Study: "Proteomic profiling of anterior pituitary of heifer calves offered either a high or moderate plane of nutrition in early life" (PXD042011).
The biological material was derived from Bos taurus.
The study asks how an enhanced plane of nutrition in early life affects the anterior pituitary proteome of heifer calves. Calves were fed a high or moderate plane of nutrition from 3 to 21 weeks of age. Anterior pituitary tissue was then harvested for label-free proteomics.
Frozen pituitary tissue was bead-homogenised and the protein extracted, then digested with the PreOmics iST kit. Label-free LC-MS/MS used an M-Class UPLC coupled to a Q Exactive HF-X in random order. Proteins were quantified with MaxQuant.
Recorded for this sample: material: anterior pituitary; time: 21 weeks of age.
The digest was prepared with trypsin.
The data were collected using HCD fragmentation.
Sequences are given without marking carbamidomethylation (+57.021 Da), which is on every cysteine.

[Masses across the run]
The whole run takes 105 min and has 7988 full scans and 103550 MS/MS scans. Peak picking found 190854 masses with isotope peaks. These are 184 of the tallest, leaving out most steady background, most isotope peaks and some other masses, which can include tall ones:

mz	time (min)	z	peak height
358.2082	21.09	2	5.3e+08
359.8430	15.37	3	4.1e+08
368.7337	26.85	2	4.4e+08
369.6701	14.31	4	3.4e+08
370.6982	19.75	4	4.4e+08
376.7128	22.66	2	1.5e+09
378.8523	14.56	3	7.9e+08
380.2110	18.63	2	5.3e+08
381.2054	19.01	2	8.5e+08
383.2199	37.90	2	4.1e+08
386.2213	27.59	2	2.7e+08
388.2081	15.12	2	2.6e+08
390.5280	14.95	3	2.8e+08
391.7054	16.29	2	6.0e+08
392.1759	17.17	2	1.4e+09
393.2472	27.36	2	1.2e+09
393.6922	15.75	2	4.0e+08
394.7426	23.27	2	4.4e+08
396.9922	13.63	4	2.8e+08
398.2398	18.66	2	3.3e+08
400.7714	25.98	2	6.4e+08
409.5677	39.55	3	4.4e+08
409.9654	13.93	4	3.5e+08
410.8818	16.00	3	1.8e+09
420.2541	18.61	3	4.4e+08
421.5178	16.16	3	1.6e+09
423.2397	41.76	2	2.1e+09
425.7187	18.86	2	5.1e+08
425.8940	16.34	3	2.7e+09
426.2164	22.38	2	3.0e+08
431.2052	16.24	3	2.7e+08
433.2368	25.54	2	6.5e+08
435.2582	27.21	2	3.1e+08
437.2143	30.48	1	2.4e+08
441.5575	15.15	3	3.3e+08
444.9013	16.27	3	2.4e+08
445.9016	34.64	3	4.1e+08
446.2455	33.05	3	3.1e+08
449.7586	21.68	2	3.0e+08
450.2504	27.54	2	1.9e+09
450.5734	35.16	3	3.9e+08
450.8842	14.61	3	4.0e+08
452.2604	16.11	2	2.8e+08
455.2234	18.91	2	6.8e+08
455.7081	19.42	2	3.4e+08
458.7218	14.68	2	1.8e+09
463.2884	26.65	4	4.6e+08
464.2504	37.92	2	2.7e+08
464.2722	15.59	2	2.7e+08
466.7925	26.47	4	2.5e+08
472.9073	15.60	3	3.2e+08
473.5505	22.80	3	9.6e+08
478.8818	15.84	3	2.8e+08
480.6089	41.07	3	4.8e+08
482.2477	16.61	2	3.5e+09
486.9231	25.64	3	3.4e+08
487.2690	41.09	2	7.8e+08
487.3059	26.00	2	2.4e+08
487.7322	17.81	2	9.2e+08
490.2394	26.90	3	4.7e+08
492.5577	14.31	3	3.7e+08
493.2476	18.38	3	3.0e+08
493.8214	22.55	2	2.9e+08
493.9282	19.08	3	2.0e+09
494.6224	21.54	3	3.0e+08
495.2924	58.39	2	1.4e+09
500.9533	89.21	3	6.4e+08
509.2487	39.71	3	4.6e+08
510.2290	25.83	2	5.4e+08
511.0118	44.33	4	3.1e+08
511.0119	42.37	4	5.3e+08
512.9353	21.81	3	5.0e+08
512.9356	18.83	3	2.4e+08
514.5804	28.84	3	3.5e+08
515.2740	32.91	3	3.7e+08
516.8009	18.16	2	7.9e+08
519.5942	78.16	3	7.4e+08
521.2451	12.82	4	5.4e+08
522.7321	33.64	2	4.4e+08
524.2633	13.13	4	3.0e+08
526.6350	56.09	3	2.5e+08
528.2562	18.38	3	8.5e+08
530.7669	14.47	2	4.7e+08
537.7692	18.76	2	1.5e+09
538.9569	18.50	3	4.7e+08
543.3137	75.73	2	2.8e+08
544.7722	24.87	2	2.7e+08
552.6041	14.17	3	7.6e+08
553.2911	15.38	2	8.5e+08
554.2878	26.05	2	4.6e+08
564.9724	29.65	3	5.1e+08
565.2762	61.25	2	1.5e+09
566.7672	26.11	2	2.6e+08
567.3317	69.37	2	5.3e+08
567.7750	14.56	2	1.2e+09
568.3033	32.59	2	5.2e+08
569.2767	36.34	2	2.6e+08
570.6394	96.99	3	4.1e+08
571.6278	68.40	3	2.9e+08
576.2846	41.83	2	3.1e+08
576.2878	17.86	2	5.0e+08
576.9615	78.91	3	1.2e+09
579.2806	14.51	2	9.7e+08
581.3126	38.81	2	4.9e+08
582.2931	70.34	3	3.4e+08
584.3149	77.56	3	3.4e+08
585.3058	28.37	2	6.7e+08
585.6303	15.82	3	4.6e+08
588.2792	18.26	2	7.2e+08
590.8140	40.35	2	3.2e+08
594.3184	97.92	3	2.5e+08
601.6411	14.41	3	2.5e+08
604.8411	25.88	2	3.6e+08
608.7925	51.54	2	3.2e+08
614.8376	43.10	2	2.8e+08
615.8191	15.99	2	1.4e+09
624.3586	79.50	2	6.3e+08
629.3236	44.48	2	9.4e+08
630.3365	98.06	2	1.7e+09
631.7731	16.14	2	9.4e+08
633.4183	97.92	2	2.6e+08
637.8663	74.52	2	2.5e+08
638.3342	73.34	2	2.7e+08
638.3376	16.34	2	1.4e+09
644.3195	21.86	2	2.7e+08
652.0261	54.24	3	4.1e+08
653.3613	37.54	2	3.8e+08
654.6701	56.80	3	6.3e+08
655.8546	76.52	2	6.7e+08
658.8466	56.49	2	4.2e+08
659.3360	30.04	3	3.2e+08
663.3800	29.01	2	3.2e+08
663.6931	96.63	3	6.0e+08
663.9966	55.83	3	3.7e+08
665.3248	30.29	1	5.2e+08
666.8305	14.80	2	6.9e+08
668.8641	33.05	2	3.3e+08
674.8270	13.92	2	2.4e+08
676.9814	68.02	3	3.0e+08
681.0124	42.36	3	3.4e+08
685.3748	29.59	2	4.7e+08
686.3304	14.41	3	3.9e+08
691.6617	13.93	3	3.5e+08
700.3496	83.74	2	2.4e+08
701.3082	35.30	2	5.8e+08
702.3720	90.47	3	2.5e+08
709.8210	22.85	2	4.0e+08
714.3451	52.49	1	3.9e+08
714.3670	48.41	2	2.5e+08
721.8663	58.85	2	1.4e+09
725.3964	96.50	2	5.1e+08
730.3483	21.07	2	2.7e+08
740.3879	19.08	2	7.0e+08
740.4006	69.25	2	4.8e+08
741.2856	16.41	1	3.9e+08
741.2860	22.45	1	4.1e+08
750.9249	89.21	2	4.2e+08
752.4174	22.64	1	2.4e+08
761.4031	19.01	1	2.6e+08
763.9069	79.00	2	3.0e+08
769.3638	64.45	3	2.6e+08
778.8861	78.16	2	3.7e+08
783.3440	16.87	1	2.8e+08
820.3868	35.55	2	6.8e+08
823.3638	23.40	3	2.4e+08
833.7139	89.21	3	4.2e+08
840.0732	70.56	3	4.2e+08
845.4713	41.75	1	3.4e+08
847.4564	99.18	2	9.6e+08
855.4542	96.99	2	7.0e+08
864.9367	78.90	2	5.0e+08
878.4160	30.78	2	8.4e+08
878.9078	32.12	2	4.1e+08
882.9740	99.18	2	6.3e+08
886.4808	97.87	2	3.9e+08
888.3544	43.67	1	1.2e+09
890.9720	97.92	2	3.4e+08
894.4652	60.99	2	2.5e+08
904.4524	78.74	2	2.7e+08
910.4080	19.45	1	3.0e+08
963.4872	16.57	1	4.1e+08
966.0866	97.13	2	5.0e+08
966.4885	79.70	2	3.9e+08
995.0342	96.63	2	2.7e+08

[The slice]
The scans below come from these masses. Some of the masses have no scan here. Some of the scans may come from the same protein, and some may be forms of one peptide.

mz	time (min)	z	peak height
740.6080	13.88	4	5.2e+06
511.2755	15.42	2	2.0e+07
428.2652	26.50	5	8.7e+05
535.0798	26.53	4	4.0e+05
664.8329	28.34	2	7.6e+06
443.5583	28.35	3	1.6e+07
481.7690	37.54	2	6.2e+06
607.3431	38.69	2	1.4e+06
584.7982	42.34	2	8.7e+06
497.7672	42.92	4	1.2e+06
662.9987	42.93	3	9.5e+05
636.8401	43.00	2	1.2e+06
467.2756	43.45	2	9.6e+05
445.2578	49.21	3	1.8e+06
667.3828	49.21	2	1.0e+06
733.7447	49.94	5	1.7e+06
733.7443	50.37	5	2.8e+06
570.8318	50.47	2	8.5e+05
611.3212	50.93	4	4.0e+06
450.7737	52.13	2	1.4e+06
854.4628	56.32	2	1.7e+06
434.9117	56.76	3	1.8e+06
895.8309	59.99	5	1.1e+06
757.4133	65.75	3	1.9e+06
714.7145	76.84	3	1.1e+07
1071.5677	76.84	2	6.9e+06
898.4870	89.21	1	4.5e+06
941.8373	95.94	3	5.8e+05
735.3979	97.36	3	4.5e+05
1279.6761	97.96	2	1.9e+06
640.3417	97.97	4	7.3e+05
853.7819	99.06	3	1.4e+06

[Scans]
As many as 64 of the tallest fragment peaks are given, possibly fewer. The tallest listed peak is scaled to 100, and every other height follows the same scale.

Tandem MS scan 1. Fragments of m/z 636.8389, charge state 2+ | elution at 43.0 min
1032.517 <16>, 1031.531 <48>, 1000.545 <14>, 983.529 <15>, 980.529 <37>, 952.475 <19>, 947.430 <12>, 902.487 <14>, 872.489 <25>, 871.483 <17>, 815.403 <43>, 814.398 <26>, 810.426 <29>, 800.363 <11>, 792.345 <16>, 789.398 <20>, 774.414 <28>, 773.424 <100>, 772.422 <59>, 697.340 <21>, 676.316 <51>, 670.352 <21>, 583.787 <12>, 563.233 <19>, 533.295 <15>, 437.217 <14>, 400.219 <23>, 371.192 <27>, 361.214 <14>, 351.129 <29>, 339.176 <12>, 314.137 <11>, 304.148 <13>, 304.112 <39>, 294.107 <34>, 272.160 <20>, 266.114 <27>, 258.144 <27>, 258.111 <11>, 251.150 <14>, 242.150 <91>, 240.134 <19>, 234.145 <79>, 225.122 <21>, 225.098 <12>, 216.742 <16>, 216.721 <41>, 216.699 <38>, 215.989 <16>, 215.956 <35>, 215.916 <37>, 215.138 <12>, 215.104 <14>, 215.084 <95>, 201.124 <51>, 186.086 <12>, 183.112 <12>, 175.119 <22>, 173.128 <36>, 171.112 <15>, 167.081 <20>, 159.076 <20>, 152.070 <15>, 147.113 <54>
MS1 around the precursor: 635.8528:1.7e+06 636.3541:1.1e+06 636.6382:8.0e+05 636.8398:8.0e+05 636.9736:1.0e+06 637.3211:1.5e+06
Peak assignments: y1 (175.119), y4 (563.233), y5 (676.316), y6 (789.398), y7 (902.487), y8 (1031.531), b2 (242.150), b3 (371.192), b2-NH3 (225.122)
Leading candidate: LQELILCNNR (very high, 99%)
Source protein: Geranylgeranyl transferase type-2 subunit alpha (RABGGTA, Q5EA80)

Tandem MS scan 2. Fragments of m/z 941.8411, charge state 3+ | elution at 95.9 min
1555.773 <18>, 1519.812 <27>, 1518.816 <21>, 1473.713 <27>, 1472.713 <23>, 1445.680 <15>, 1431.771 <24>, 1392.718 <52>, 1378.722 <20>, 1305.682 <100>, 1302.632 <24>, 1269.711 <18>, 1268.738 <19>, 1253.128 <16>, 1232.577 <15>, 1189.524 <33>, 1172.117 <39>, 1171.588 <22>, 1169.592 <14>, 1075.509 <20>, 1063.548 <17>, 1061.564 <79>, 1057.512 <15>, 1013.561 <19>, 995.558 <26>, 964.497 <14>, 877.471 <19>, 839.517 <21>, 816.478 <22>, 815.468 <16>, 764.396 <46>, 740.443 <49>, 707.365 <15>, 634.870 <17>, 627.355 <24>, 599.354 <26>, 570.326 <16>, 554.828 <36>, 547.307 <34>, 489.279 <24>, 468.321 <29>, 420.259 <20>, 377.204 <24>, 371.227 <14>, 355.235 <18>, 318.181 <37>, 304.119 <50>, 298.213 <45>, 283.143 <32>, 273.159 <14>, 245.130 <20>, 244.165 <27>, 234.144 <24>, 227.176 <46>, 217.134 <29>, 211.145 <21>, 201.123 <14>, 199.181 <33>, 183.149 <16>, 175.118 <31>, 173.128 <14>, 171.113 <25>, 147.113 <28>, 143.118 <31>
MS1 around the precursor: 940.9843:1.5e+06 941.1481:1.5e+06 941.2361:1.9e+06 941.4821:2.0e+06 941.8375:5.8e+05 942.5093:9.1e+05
Peak assignments: y1 (147.113), y2 (234.144), y6 (707.365), y7 (764.396), y8 (877.471), y9 (964.497), y10 (1061.564), y12 (1305.682), y13 (1392.718), y14 (1555.773), b7 (627.355), b8 (740.443), b9 (839.517), b9 2+ (420.259), b11 (1013.561), b13 2+ (599.354), b14 (1268.738), b14 2+ (634.870), b15 (1431.771), b16 (1518.816), b11-H2O (995.558), b12-H2O 2+ (554.828), internal LG-CO (143.118), internal LG (171.113), internal SI-CO (173.128), internal SI (201.123), internal PF-CO (217.134), internal PF (245.130), b16 M+1 (1519.812)
Leading candidate: RGGGSIVIVSSIAAYSPFPSLGPYNVSK (very high, 99%)
Source protein: Dehydrogenase/reductase SDR family member 4 (DHRS4, Q8SPU8)

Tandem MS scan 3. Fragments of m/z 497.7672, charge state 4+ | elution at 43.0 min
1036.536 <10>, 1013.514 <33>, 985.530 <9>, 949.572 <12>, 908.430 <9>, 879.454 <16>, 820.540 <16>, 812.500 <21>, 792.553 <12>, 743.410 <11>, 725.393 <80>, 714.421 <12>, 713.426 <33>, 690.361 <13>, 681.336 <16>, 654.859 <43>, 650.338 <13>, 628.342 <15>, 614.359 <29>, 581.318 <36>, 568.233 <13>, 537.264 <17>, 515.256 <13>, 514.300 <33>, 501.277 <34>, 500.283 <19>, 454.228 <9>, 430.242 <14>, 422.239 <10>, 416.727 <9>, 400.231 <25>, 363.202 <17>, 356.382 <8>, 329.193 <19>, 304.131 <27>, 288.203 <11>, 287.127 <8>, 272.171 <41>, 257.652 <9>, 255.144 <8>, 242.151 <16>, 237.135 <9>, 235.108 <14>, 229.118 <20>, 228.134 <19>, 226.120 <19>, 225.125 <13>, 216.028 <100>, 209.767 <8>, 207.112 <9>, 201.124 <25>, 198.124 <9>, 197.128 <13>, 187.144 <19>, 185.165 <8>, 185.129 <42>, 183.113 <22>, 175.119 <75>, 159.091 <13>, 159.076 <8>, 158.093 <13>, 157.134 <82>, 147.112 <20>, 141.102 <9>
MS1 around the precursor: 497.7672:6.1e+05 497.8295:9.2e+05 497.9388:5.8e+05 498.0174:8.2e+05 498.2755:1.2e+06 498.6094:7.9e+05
Peak assignments: y1 (175.119), y2 (272.171), y4 (500.283), y5 (628.342), y6 (725.393), y6 2+ (363.202), b6 (650.338), b7 3+ (255.144), b9 (1013.514), y1-NH3 (158.093), b8-H2O 2+ (416.727), internal PQVE (454.228)
Leading candidate: ARDHGLLSYHIPQVEPR (very high, 99%)
Source protein: Small ribosomal subunit protein mS40 (MRPS18B, P82918)
Further peaks fit a co-eluting peptide: LDDTVHVVIATPGR, 3+, precursor 498.27. Ions: b2 (229.118), y3 (329.193), y4 (430.242), y5 (501.277), y6 (614.359), y7 (713.426), y8 (812.500), b8 (879.454)

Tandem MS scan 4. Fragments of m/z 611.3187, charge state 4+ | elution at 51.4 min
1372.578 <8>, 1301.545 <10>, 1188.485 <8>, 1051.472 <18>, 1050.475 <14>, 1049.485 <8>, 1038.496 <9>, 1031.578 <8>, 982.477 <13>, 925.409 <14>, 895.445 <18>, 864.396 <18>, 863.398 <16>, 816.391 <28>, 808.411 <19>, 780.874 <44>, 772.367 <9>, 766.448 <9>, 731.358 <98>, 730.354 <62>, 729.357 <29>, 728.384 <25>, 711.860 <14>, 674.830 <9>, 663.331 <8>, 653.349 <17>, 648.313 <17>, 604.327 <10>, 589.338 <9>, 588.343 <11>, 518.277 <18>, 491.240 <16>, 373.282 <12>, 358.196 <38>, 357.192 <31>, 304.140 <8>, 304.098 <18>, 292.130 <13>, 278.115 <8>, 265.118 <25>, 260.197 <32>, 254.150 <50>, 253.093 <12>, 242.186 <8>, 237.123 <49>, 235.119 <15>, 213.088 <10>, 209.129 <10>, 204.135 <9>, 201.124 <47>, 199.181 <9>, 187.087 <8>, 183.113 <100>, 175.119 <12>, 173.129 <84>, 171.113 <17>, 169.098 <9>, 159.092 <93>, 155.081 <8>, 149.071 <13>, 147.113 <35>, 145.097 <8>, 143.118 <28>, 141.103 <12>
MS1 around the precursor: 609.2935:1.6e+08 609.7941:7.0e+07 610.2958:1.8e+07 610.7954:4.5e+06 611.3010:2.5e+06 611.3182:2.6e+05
Peak assignments: y1 (147.113), y2 (204.135), y4 2+ (209.129), y13 2+ (653.349), b2 (253.093), b6 (648.313), b8 (925.409), b9 (1038.496), b14-H2O 2+ (729.357)
Leading candidate: DHPALNYNIVSGPPSHNIVVNGK (high, 90%)
Source protein: Serine palmitoyltransferase 1 (SPTLC1, Q3MHG1)
Further peaks fit a co-eluting peptide: AGLSSGFIGCVR, 2+, precursor 612.31. Ions: y1 (175.119), y4 (491.240), y5 (604.327), y7 (808.411), y8 (895.445), y9 (982.477)

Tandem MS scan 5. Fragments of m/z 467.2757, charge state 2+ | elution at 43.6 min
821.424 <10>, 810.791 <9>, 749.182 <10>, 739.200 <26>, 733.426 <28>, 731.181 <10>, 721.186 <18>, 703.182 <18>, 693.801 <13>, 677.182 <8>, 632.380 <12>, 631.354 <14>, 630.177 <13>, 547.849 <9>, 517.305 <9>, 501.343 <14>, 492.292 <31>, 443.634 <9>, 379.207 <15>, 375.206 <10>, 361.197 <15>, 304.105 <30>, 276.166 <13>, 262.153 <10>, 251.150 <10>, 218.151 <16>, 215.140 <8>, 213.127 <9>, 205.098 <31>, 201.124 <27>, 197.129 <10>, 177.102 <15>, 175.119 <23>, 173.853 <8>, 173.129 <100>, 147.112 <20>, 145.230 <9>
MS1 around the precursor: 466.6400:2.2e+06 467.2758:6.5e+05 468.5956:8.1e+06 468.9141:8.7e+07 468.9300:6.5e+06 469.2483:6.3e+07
Peak assignments: y1 (147.112), y2 (218.151), y5 (501.343), y6 (632.380), y7 (733.426), b2 (201.124), a2 (173.129)
Leading candidate: SLTMVAIAK (very high, 99%)
Source protein: Serine beta-lactamase-like protein LACTB, mitochondrial (LACTB, P83095)

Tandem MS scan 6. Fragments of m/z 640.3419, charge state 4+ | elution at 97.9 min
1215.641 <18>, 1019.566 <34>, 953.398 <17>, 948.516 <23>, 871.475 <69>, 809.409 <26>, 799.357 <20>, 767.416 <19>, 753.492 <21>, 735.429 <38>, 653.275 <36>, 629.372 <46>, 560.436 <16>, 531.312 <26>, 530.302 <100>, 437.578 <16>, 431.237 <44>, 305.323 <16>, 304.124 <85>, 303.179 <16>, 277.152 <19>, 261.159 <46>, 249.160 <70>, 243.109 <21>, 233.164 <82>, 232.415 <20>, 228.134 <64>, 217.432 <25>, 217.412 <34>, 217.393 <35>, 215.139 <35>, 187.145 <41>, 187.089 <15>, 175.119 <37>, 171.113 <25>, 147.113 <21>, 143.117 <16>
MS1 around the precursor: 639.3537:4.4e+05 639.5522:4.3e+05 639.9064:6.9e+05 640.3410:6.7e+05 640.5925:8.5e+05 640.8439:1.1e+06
Peak assignments: y1 (175.119), y3 (303.179), y4 (431.237), y5 (530.302), y6 (629.372), y8 (871.475), b2 (277.152), a2 (249.160)
Leading candidate: YLNSFSHVGTGIVQAINQVVQGAR (high, 90%)
Source protein: Collagen alpha-2(VI) chain (COL6A2, A0AAA9TXG2)

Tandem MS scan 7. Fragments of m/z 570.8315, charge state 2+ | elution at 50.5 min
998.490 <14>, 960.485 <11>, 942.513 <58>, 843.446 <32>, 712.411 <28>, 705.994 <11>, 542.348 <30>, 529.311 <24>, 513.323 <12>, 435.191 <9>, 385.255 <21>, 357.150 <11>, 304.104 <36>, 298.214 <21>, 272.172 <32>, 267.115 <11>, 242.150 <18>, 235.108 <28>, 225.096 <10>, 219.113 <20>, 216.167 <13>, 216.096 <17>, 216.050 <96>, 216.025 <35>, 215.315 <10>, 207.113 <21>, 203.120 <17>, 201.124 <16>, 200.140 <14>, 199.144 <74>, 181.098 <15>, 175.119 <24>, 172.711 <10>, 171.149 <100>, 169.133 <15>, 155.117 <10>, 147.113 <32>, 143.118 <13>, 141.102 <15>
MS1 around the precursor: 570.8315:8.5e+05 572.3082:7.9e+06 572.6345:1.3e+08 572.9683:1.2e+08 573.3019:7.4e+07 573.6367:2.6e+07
Peak assignments: y1 (175.119), y2 (272.172), y3 (385.255), y6 (712.411), y7 (843.446), y8 (942.513), b2 (199.144), b3 (298.214), a2 (171.149)
Leading candidate: VVVMNNVLPR (very high, 99%)
Source protein: Phosphatidylinositol-4-phosphate 5-kinase type 1 gamma (PIP5K1C, A0A3Q1MBL1)

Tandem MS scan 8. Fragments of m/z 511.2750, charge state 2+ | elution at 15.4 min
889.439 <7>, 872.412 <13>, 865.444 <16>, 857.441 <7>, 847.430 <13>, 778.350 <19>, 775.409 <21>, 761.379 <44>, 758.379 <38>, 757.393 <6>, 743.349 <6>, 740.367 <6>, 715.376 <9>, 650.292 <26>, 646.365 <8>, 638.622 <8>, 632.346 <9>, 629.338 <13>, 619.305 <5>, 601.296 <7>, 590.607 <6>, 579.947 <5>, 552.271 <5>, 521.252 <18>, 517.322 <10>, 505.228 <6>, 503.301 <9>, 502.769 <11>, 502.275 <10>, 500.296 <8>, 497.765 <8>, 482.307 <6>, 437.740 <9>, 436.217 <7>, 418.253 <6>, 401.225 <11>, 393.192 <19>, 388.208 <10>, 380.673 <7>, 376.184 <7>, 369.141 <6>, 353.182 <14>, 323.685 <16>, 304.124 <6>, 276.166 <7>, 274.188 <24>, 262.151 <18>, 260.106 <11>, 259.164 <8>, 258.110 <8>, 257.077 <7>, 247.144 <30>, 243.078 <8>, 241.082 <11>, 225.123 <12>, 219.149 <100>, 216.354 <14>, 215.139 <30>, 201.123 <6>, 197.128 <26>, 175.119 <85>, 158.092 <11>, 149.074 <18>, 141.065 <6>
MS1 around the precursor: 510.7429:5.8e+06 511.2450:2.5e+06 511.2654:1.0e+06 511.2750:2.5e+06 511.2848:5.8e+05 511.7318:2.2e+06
Peak assignments: y1 (175.119), y3 (418.253), y4 (517.322), y4 2+ (259.164), y5 (646.365), y5 2+ (323.685), y6 (775.409), y6 2+ (388.208), y7 2+ (437.740), b2 (247.144), b3 (376.184), b4 (505.228), b7 (847.430), y1-NH3 (158.092), y3-NH3 (401.225), y4-NH3 (500.296), y5-NH3 (629.338), y6-H2O (757.393), y6-NH3 (758.379), y7-NH3 (857.441), a2 (219.149), parent-H2O 2+ (502.275)
Leading candidate: FVEEVSRR (very high, 99%)
Source protein: Collagen alpha-2(VI) chain (COL6A2, A0AAA9TXG2)

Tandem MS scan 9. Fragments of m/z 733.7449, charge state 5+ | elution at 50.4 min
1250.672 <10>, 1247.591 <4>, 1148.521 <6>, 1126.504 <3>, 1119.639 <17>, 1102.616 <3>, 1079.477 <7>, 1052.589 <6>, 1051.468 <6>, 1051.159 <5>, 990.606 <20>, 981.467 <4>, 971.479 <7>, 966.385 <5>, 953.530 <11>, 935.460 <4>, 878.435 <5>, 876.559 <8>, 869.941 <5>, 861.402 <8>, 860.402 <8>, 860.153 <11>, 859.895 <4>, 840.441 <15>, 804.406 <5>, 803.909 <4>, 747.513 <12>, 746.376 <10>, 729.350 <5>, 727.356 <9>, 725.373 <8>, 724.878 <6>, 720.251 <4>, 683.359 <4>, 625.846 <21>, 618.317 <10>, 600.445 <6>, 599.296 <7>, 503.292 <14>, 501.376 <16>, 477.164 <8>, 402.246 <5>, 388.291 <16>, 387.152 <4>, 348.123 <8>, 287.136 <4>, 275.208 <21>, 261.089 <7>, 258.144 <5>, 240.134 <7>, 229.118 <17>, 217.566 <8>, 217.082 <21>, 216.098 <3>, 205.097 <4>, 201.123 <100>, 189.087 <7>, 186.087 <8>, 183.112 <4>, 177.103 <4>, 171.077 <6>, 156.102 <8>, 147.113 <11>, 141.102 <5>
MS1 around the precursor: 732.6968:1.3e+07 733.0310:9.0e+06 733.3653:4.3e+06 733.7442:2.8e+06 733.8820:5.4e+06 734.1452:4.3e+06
Peak assignments: y3 (402.246), y4 (503.292), y5 (618.317), y6 (746.376), y7 (861.402), b2 (229.118), y6-NH3 (729.350), a2 (201.123)
Leading candidate: DIAN(deam)TPHELYRNNYATMRPDSTEIDQDTINR (very low, 20%); else DIANTPHELYRN(deam)NYATMRPDSTEIDQDTINR (very low, 20%); else DIANTPHELYRNN(deam)YATMRPDSTEIDQDTINR (very low, 15%)
Source protein: Collagen alpha-2(VI) chain (COL6A2, A0AAA9TXG2), if the peptide is right

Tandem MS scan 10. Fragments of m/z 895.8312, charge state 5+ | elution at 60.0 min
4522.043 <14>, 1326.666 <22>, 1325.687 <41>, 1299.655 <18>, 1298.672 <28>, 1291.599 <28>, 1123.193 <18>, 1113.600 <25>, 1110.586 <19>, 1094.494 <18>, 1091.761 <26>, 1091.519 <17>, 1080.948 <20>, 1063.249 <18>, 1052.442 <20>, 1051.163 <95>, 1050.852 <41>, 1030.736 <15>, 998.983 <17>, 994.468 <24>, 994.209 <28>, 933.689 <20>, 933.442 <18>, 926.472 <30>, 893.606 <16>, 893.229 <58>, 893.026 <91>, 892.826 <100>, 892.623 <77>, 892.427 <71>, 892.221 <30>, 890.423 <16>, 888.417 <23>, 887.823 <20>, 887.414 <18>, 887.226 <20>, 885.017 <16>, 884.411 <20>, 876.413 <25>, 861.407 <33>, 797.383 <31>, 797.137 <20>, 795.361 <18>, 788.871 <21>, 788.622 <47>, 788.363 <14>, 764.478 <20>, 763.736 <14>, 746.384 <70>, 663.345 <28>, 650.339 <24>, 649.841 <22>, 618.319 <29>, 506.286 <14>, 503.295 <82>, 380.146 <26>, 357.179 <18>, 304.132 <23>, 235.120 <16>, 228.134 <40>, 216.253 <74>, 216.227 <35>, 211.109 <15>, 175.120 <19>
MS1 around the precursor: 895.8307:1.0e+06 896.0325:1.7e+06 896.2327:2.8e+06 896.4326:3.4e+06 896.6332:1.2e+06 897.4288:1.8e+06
Peak assignments: y1 (175.120), y4 (503.295), y5 (618.319), y6 (746.384), y7 (861.407), y11 (1291.599), b2 (228.134), b3 (357.179), b8 (926.472), b10 (1110.586), b12 (1325.687), b12 2+ (663.345), y15-NH3 2+ (887.414), b2-NH3 (211.109), parent-H2O 5+ (892.221), parent-NH3 5+ (892.427), internal ATM (304.132), parent-NH3 5+ M+1 (892.623), parent-NH3 5+ M+2 (892.826), parent-NH3 5+ M+3 (893.026)
Leading candidate: LNEQGLRDIANTPHELYRN(deam)NYATMRPDSTEIDQDTINR (low, 45%); else LNEQGLRDIANTPHELYRNN(deam)YATMRPDSTEIDQDTINR (very low, 35%); else LNEQGLRDIAN(deam)TPHELYRNNYATMRPDSTEIDQDTINR (very low, 5%)
Source protein: Collagen alpha-2(VI) chain (COL6A2, A0AAA9TXG2)

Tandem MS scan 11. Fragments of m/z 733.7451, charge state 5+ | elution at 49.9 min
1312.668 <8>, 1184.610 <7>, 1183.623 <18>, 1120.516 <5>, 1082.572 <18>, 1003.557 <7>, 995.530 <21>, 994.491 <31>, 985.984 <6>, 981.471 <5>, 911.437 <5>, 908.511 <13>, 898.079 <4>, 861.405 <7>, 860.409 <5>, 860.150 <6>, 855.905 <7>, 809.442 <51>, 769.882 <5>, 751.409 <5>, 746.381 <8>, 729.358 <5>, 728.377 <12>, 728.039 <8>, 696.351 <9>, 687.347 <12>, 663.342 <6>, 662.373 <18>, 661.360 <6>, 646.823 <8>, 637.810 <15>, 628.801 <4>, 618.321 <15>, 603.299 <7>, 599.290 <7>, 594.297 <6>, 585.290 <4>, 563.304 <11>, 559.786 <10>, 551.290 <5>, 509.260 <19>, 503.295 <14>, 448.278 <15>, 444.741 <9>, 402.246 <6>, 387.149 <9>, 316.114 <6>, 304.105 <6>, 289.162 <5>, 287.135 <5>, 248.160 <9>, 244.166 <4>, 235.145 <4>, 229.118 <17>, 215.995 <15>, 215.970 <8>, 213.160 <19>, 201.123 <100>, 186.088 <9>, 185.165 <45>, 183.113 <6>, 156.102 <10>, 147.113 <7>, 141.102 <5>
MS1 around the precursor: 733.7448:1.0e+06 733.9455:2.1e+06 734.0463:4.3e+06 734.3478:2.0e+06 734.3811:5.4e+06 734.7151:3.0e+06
Peak assignments: y2 (289.162), y3 (402.246), y4 (503.295), y5 (618.321), y6 (746.381), y7 (861.405), y19 2+ (1120.516), b2 (229.118), y6-NH3 (729.358), b11-H2O 2+ (646.823), a2 (201.123), internal ANT (287.135)
Leading candidate: DIANTPHELYRN(deam)NYATMRPDSTEIDQDTINR (low, 40%); else DIAN(deam)TPHELYRNNYATMRPDSTEIDQDTINR (very low, 30%); else DIANTPHELYRNNYATMRPDSTEIDQDTINR via the M+1 peak (very low, 10%); else DIANTPHELYRNN(deam)YATMRPDSTEIDQDTINR (very low, 10%)
Either deamidation, or the instrument picked a heavier isotope.
Source protein: Collagen alpha-2(VI) chain (COL6A2, A0AAA9TXG2)

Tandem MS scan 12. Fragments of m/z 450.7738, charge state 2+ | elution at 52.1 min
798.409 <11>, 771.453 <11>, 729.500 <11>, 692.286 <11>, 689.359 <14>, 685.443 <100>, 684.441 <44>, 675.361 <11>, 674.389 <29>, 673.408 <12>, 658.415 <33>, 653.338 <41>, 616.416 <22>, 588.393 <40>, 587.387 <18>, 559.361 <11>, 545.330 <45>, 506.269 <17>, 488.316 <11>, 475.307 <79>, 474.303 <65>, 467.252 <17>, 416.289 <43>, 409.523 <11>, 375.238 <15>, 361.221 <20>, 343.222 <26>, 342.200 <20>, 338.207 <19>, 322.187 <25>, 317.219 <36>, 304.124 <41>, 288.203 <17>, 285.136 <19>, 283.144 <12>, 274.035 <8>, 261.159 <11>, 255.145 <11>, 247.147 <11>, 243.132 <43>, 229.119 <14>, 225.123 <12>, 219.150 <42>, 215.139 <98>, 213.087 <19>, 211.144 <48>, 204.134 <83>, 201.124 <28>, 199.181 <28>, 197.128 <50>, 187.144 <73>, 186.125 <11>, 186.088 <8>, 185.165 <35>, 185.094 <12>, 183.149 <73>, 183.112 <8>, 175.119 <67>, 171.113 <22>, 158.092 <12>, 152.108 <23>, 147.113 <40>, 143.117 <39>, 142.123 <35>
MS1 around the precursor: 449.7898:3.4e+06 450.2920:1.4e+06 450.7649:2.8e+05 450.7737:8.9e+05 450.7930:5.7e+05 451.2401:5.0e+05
Peak assignments: y1 (147.113), y2 (204.134), y3 (317.219), y4 (416.289), y5 (545.330), y6 (658.415), b2 (243.132), y2-H2O (186.125), b2-H2O (225.123), b3-H2O (338.207), b4-H2O (467.252), a2 (215.139)
Leading candidate: ELLEVIGK (very high, 99%)
Source protein: Ankyrin repeat and MYND domain-containing protein 2 (ANKMY2, Q0VCS9)

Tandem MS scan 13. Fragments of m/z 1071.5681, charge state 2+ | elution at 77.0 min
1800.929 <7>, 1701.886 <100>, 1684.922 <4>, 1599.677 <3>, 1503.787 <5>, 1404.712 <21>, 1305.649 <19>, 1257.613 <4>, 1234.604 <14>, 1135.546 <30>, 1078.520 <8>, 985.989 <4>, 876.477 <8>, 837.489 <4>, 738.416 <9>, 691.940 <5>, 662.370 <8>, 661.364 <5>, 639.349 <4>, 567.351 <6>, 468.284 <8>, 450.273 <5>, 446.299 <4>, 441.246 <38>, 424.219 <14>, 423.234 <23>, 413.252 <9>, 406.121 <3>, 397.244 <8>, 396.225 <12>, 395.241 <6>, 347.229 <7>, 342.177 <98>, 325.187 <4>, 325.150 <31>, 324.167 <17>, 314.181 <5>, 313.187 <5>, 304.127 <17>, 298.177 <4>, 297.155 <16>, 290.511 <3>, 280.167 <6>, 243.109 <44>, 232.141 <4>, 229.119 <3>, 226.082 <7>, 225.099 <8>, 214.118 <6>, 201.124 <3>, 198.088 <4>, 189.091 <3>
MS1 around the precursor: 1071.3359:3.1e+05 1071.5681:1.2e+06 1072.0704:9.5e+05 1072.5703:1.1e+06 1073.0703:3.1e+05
Peak assignments: y3 (347.229), y4 (446.299), y6 (662.370), y8 (876.477), y10 (1078.520), y11 (1135.546), y12 (1234.604), y13 (1305.649), y14 (1404.712), y15 (1503.787), y17 (1701.886), y18 (1800.929), b2 (243.109), b3 (342.177), b4 (441.246), b6 (639.349), b7 (738.416), b8 (837.489), b2-H2O (225.099), b2-NH3 (226.082), b3-H2O (324.167), b3-NH3 (325.150), b4-H2O (423.234), b4-NH3 (424.219), a3 (314.181), a4 (413.252), internal TV (201.124), internal NV (214.118), internal VPT-H2O (280.167), internal VPT (298.177), internal NVV (313.187), internal VVPT (397.244), internal PTVVA (468.284), internal PTVVAV (567.351)
Leading candidate: QNVVPTVVAVGSDVDTDVLSK (very high, 99%)
Source protein: Collagen alpha-2(VI) chain (COL6A2, A0AAA9TXG2)

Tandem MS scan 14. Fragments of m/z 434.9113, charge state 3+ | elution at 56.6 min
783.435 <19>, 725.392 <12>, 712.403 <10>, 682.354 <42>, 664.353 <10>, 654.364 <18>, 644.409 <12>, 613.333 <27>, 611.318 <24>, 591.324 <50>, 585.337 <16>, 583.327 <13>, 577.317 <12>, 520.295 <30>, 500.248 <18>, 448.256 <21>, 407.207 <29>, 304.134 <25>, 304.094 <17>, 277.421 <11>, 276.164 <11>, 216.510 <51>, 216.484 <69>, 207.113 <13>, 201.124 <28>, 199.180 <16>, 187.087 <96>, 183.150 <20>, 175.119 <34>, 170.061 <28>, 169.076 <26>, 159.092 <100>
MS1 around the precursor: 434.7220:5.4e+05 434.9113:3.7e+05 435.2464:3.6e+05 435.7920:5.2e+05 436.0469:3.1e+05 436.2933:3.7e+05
Peak assignments: y1 (175.119), y2 (276.164), y3 (407.207), y4 (520.295), y5 (591.324), b4 (500.248), b5 (613.333), b6 (712.403), b7 (783.435), a2 (201.124), a5 (585.337)
Leading candidate: LDRDIVALMTR (very high, 99%)
Source protein: DNA topoisomerase 2 (TOP2B, A0AAA9T1Q6)

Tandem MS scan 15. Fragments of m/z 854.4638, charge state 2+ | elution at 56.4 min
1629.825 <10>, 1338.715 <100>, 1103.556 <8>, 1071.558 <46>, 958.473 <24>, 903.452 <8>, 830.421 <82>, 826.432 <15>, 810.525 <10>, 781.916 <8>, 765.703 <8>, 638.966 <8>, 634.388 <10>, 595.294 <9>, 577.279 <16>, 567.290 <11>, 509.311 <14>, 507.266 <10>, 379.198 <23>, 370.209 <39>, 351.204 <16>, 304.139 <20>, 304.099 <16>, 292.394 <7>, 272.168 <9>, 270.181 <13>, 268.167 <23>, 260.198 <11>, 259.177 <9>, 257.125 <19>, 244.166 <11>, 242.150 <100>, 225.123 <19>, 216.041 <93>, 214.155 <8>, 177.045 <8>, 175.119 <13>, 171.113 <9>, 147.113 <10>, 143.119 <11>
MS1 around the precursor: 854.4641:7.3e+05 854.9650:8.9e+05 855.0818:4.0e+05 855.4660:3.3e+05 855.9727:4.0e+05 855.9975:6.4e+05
Peak assignments: y1 (175.119), y2 (272.168), y7 (830.421), y8 (958.473), y9 (1071.558), y12 (1338.715), b2 (242.150), b3 (370.209), b2-NH3 (225.123), a2 (214.155), internal AV-CO (143.119), internal AV (171.113), internal QQ (257.125), internal PAV (268.167), internal PAVLQ (509.311)
Leading candidate: LQQPAVLQPLTSCPR (very high, 99%)
Source protein: Geranylgeranyl transferase type-2 subunit alpha (RABGGTA, Q5EA80)

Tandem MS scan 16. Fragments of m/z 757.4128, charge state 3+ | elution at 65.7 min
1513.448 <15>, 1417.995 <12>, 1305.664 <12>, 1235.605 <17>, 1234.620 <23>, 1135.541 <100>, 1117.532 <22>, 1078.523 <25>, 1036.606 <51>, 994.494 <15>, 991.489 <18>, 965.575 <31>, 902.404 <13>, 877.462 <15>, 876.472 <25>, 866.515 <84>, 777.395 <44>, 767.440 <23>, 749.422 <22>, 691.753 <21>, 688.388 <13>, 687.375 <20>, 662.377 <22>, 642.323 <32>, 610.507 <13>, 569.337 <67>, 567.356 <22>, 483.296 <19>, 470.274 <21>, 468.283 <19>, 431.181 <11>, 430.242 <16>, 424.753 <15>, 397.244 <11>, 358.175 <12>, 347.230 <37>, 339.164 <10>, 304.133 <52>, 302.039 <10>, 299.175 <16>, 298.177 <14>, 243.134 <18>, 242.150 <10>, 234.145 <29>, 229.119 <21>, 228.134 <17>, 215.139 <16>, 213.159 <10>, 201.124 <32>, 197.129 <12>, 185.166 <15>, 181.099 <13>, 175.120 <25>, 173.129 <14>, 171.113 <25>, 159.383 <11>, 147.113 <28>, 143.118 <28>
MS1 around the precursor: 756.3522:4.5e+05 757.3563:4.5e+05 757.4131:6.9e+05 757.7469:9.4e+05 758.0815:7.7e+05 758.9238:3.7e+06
Compared with scan 13, this peptide measures about 128.09 Da heavier. The peaks in common include scan 13's y3, y6, y8, y10, y11, y12 and y13. Shifted by that mass: that scan's b3 to 470.274 (b4 here), b4 to 569.337 (b5 here), b6 to 767.440 (b7 here), b7 to 866.515 (b8 here), b8 to 965.575 (b9 here).
Peak assignments: y1 (147.113), y2 (234.145), y3 (347.230), y6 (662.377), y7 (777.395), y8 (876.472), y9 (991.489), y10 (1078.523), y11 (1135.541), y12 (1234.620), y13 (1305.664), b4 (470.274), b5 (569.337), b7 (767.440), b8 (866.515), b9 (965.575), b9 2+ (483.296), b10 (1036.606), y4-NH3 2+ (215.139), y11-H2O (1117.532), b7-H2O (749.422), b8-H2O 2+ (424.753), internal VA-CO (143.118), internal VA (171.113), internal TV-CO (173.129), internal VL-CO (185.166), internal VP (197.129), internal TV (201.124), internal VL (213.159), internal AVG (228.134), internal VPT (298.177), internal VVPT (397.244), internal DVDT (431.181), internal PTVVA (468.283)
Leading candidate: KQNVVPTVVAVGSDVDTDVLSK (very high, 99%)
Source protein: Collagen alpha-2(VI) chain (COL6A2, A0AAA9TXG2)

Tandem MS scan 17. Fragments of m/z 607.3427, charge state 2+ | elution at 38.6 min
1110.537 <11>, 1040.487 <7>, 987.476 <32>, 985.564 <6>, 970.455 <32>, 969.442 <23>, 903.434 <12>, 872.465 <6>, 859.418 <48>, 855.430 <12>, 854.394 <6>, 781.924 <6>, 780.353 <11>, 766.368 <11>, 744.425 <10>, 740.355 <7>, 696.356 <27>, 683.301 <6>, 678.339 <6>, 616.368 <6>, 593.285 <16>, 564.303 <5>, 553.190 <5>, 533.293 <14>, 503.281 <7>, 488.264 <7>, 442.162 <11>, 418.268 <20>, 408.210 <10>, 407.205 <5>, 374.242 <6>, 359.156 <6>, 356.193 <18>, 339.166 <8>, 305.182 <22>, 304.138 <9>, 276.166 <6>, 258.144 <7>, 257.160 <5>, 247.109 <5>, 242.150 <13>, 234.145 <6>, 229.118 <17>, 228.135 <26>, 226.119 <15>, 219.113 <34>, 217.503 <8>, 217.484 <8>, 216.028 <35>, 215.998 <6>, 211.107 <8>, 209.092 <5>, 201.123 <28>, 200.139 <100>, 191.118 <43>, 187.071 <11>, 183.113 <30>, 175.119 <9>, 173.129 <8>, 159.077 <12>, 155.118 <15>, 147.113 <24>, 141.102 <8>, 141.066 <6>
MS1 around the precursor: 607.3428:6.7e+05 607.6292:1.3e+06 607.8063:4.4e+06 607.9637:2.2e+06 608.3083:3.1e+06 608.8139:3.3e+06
Peak assignments: y1 (147.113), y3 (374.242), y4 (503.281), y5 (616.368), y6 (744.425), y8 (985.564), b2 (229.118), y2-H2O (257.160), y2-NH3 (258.144), b2-H2O (211.107), a2 (201.123)
Leading candidate: EVLQQLEVQK (high, 90%)
Source protein: Geranylgeranyl transferase type-2 subunit alpha (RABGGTA, Q5EA80)
Further peaks fit a co-eluting peptide: DKDNFWMTR, 2+, precursor 606.78. Ions: y1 (175.119), y2 (276.166), b3 (359.156), y3 (407.205), y4 (593.285), y5 (740.355), y6 (854.394)

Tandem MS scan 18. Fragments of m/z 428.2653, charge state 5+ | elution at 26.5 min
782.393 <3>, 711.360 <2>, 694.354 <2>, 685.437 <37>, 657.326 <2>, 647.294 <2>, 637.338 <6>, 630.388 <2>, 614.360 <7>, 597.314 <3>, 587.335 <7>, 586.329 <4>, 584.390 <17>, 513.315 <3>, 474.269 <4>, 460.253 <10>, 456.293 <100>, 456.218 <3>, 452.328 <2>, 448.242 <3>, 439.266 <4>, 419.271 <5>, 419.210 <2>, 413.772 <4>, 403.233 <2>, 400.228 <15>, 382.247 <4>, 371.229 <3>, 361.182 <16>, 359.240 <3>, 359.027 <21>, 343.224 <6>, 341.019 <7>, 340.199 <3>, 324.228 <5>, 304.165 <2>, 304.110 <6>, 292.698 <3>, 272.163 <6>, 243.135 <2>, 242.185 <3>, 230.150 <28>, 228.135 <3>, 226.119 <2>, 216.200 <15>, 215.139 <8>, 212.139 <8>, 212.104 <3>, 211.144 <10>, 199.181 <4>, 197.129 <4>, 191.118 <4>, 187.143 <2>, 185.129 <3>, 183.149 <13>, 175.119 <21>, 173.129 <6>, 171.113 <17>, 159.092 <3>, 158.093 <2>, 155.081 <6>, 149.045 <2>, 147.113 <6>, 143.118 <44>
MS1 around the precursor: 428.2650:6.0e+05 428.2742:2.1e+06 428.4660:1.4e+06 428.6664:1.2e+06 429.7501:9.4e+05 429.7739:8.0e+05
Peak assignments: y1 (175.119), y2 (304.165), y3 (361.182), y4 (460.253), y5 (597.314), y6 (711.360), y7 (782.393), y8 2+ (448.242), b4 (452.328), y1-NH3 (158.093)
Leading candidate: KPILKPNKPLILANHVGER (high, 90%)
Source protein: Coiled-coil-helix-coiled-coil-helix domain containing 1 (CHCHD1, Q2HJE8)

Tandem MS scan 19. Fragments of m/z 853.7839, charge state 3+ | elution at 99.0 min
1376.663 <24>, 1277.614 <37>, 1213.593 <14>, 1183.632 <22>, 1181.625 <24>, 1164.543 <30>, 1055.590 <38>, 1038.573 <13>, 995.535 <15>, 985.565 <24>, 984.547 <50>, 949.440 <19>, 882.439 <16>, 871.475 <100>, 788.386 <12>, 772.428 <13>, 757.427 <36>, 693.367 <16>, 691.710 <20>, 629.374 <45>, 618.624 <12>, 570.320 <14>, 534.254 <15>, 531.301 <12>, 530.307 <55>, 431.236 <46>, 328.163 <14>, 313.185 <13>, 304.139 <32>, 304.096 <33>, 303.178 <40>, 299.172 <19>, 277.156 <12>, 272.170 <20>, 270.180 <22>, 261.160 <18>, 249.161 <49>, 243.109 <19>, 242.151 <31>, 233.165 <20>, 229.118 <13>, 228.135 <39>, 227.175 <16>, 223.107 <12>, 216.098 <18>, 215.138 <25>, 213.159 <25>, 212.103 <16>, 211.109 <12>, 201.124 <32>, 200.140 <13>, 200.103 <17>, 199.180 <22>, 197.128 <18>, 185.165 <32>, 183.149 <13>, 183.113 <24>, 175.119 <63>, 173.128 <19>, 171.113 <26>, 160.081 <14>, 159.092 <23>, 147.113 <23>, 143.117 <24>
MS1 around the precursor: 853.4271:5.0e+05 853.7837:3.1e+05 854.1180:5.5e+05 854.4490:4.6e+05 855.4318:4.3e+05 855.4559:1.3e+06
Compared with scan 6, the neutral mass is about 0.99 Da heavier. The peaks in common include that scan's b2, y1, y3, y4, y5, y6 and y8.
Peak assignments: y1 (175.119), y3 (303.178), y4 (431.236), y5 (530.307), y6 (629.374), y7 (757.427), y8 (871.475), y9 (984.547), y10 (1055.590), y11 (1183.632), b2 (277.156), b8 (949.440), b11 (1164.543), b12 (1277.614), b13 (1376.663), b15 2+ (788.386), y10-NH3 (1038.573), a2 (249.161), internal GI-CO (143.117), internal GI (171.113), internal IV-CO (185.165), internal QA (200.103), internal VQ-CO (200.140), internal LN(deam)-CO (201.124), internal IV (213.159), internal GTG (216.098), internal VQ (228.135), internal LN(deam) (229.118), internal NQ (243.109), internal GIV (270.180), internal VQA (299.172), internal QAI (313.185)
Leading candidate: YLN(deam)SFSHVGTGIVQAINQVVQGAR (high, 90%)
Source protein: Collagen alpha-2(VI) chain (COL6A2, A0AAA9TXG2)

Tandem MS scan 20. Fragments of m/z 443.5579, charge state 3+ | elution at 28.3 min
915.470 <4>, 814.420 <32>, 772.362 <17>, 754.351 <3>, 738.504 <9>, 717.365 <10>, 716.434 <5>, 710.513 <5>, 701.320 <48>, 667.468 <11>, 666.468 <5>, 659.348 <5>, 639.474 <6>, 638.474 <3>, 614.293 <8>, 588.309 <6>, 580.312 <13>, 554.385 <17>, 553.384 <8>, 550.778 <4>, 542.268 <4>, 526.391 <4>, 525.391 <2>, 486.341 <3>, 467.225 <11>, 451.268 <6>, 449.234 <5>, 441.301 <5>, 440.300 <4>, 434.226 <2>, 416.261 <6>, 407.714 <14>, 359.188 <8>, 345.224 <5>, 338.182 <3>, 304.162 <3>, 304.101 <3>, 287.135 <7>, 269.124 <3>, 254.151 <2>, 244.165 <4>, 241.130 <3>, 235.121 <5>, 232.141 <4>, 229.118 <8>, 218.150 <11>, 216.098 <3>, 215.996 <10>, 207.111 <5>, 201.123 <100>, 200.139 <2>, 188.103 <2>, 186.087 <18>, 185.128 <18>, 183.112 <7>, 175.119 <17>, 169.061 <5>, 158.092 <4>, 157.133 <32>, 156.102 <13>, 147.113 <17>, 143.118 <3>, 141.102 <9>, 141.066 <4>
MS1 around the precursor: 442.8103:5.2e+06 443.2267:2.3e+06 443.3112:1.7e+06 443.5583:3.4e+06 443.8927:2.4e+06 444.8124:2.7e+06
Peak assignments: y1 (175.119), y2 (338.182), y3 (451.268), y4 (580.312), y5 (717.365), y5 2+ (359.188), y6 (814.420), y6 2+ (407.714), y7 (915.470), y9 2+ (550.778), b2 (229.118), y1-NH3 (158.092), y7-H2O 2+ (449.234), y9-NH3 2+ (542.268), a2 (201.123), internal ANT-H2O (269.124), internal ANT (287.135)
Leading candidate: DIANTPHELYR (very high, 99%)
Source protein: Collagen alpha-2(VI) chain (COL6A2, A0AAA9TXG2)

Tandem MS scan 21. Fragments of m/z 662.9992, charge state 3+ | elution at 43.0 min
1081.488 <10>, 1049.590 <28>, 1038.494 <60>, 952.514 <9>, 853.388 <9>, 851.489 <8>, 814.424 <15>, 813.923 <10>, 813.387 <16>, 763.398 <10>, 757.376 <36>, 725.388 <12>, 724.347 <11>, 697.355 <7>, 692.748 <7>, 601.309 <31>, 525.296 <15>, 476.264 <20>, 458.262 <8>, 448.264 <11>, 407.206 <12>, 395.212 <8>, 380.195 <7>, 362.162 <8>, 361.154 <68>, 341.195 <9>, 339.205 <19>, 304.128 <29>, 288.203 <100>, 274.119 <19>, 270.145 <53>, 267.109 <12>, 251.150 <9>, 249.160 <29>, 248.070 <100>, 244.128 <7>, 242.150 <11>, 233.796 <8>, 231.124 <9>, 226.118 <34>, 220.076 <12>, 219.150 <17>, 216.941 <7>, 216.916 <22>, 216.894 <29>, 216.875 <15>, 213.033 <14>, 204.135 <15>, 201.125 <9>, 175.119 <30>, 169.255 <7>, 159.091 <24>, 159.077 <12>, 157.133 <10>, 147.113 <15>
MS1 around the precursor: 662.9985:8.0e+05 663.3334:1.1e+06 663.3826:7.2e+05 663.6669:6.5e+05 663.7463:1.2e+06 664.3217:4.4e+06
Peak assignments: y1 (175.119), y6 (601.309), y8 (813.387), y10 (1038.494), y14 2+ (757.376), y15 2+ (813.923), b2 (248.070), b3 (361.154), a2 (220.076), internal LPQ (339.205), internal PQLH (476.264), y15 2+ M+1 (814.424)
Leading candidate: SCLLPQLHPQPDSGPQGR (high, 90%)
Source protein: Geranylgeranyl transferase type-2 subunit alpha (RABGGTA, Q5EA80)

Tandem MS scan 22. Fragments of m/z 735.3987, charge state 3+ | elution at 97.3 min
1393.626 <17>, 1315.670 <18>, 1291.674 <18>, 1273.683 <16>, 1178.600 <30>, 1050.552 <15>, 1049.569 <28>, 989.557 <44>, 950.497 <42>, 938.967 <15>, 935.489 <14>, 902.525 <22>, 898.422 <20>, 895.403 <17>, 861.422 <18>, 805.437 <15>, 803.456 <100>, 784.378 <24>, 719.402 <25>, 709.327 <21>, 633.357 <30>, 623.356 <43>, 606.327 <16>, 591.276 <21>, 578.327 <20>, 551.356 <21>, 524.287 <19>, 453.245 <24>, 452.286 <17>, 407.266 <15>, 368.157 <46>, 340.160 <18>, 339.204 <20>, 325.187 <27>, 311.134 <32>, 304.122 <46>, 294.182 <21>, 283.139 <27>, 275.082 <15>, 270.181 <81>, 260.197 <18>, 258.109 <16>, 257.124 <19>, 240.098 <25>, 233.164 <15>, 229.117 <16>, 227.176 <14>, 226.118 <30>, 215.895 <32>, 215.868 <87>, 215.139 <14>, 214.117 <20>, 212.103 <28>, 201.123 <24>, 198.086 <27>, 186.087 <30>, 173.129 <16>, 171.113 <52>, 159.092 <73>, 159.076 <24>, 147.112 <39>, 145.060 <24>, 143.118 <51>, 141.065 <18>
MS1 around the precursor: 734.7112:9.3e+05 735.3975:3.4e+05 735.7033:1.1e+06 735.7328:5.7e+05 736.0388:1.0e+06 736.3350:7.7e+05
Peak assignments: y1 (147.112), y2 (260.197), y6 (633.357), y8 (803.456), y9 (902.525), y10 (989.557), b2 (171.113), b3 (270.181), b6-H2O (551.356), a2 (143.118)
Leading candidate: GIVVSIICNMQSVGLNSTALK (high, 90%)
Source protein: Serine beta-lactamase-like protein LACTB, mitochondrial (LACTB, P83095)

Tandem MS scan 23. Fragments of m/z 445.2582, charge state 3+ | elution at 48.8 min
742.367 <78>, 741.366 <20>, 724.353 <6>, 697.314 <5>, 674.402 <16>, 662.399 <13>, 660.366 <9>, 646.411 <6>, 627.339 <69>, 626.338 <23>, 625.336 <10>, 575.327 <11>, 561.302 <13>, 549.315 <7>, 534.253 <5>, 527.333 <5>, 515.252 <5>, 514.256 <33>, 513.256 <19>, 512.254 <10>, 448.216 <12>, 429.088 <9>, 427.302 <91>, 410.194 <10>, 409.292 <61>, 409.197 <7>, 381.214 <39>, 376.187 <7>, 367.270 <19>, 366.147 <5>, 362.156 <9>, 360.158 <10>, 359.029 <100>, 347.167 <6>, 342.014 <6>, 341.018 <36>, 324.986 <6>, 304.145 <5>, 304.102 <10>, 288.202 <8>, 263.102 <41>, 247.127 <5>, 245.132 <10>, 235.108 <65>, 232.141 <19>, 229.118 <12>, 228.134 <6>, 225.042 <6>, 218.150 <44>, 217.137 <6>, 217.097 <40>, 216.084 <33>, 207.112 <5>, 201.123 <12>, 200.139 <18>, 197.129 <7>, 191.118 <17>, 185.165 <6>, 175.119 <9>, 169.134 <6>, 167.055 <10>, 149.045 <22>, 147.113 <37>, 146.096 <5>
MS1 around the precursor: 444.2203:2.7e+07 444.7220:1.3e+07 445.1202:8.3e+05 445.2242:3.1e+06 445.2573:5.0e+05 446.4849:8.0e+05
Peak assignments: y1 (175.119), y2 (232.141), y3 (347.167), y4 (448.216), y5 (561.302), y6 (660.366), b5 (575.327), b6 (674.402)
Leading candidate: TRVFAVVITDGR (high, 90%)
Source protein: Collagen alpha-2(VI) chain (COL6A2, A0AAA9TXG2)

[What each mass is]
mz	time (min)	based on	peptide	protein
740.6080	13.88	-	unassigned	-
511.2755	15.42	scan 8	FVEEVSRR	COL6A2
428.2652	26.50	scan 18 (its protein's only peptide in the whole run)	KPILKPNKPLILANHVGER	CHCHD1 (rests on one peptide)
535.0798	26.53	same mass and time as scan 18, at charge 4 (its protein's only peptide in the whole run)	KPILKPNKPLILANHVGER	CHCHD1 (rests on one peptide)
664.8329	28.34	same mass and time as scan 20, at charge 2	DIANTPHELYR	COL6A2
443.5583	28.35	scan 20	DIANTPHELYR	COL6A2
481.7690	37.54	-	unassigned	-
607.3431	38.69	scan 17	EVLQQLEVQK	RABGGTA
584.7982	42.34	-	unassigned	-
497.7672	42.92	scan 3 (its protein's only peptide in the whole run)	ARDHGLLSYHIPQVEPR	MRPS18B (rests on one peptide)
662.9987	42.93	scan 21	SCLLPQLHPQPDSGPQGR	RABGGTA
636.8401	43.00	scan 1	LQELILCNNR	RABGGTA
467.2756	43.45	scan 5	SLTMVAIAK	LACTB
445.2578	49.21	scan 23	TRVFAVVITDGR	COL6A2
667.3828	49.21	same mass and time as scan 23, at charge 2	TRVFAVVITDGR	COL6A2
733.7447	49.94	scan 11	DIANTPHELYRN(deam)NYATMRPDSTEIDQDTINR (uncertain)	COL6A2
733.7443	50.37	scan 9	DIAN(deam)TPHELYRNNYATMRPDSTEIDQDTINR (only a guess)	COL6A2, if the peptide is right
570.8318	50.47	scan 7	VVVMNNVLPR	PIP5K1C
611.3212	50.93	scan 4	DHPALNYNIVSGPPSHNIVVNGK	SPTLC1
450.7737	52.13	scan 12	ELLEVIGK	ANKMY2
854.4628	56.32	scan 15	LQQPAVLQPLTSCPR	RABGGTA
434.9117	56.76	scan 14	LDRDIVALMTR	TOP2B
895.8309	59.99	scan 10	LNEQGLRDIANTPHELYRN(deam)NYATMRPDSTEIDQDTINR (uncertain)	COL6A2
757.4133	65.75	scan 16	KQNVVPTVVAVGSDVDTDVLSK	COL6A2
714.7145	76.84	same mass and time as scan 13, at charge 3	QNVVPTVVAVGSDVDTDVLSK	COL6A2
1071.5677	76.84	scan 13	QNVVPTVVAVGSDVDTDVLSK	COL6A2
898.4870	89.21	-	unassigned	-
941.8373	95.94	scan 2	RGGGSIVIVSSIAAYSPFPSLGPYNVSK	DHRS4
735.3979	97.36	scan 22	GIVVSIICNMQSVGLNSTALK	LACTB
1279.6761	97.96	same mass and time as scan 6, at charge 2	YLNSFSHVGTGIVQAINQVVQGAR	COL6A2
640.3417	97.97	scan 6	YLNSFSHVGTGIVQAINQVVQGAR	COL6A2
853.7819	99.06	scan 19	YLN(deam)SFSHVGTGIVQAINQVVQGAR	COL6A2

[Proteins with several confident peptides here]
- Scans 1, 15, 17 and 21: 4 peptides of Geranylgeranyl transferase type-2 subunit alpha (RABGGTA, Q5EA80). These scans cover residues 71-80, 185-202 and 510-534 of its 567 residues.
- Scans 5 and 22: 2 peptides of Serine beta-lactamase-like protein LACTB, mitochondrial (LACTB, P83095). These scans cover residues 170-178 and 523-543 of its 556 residues.
- Scans 6, 8, 10, 11, 13, 16, 19, 20 and 23: 8 peptides of Collagen alpha-2(VI) chain (COL6A2, A0AAA9TXG2). These scans cover residues 204-241, 731-742, 863-870, 918-941 and 974-995 of its 1027 residues. Scan 9 may belong here too.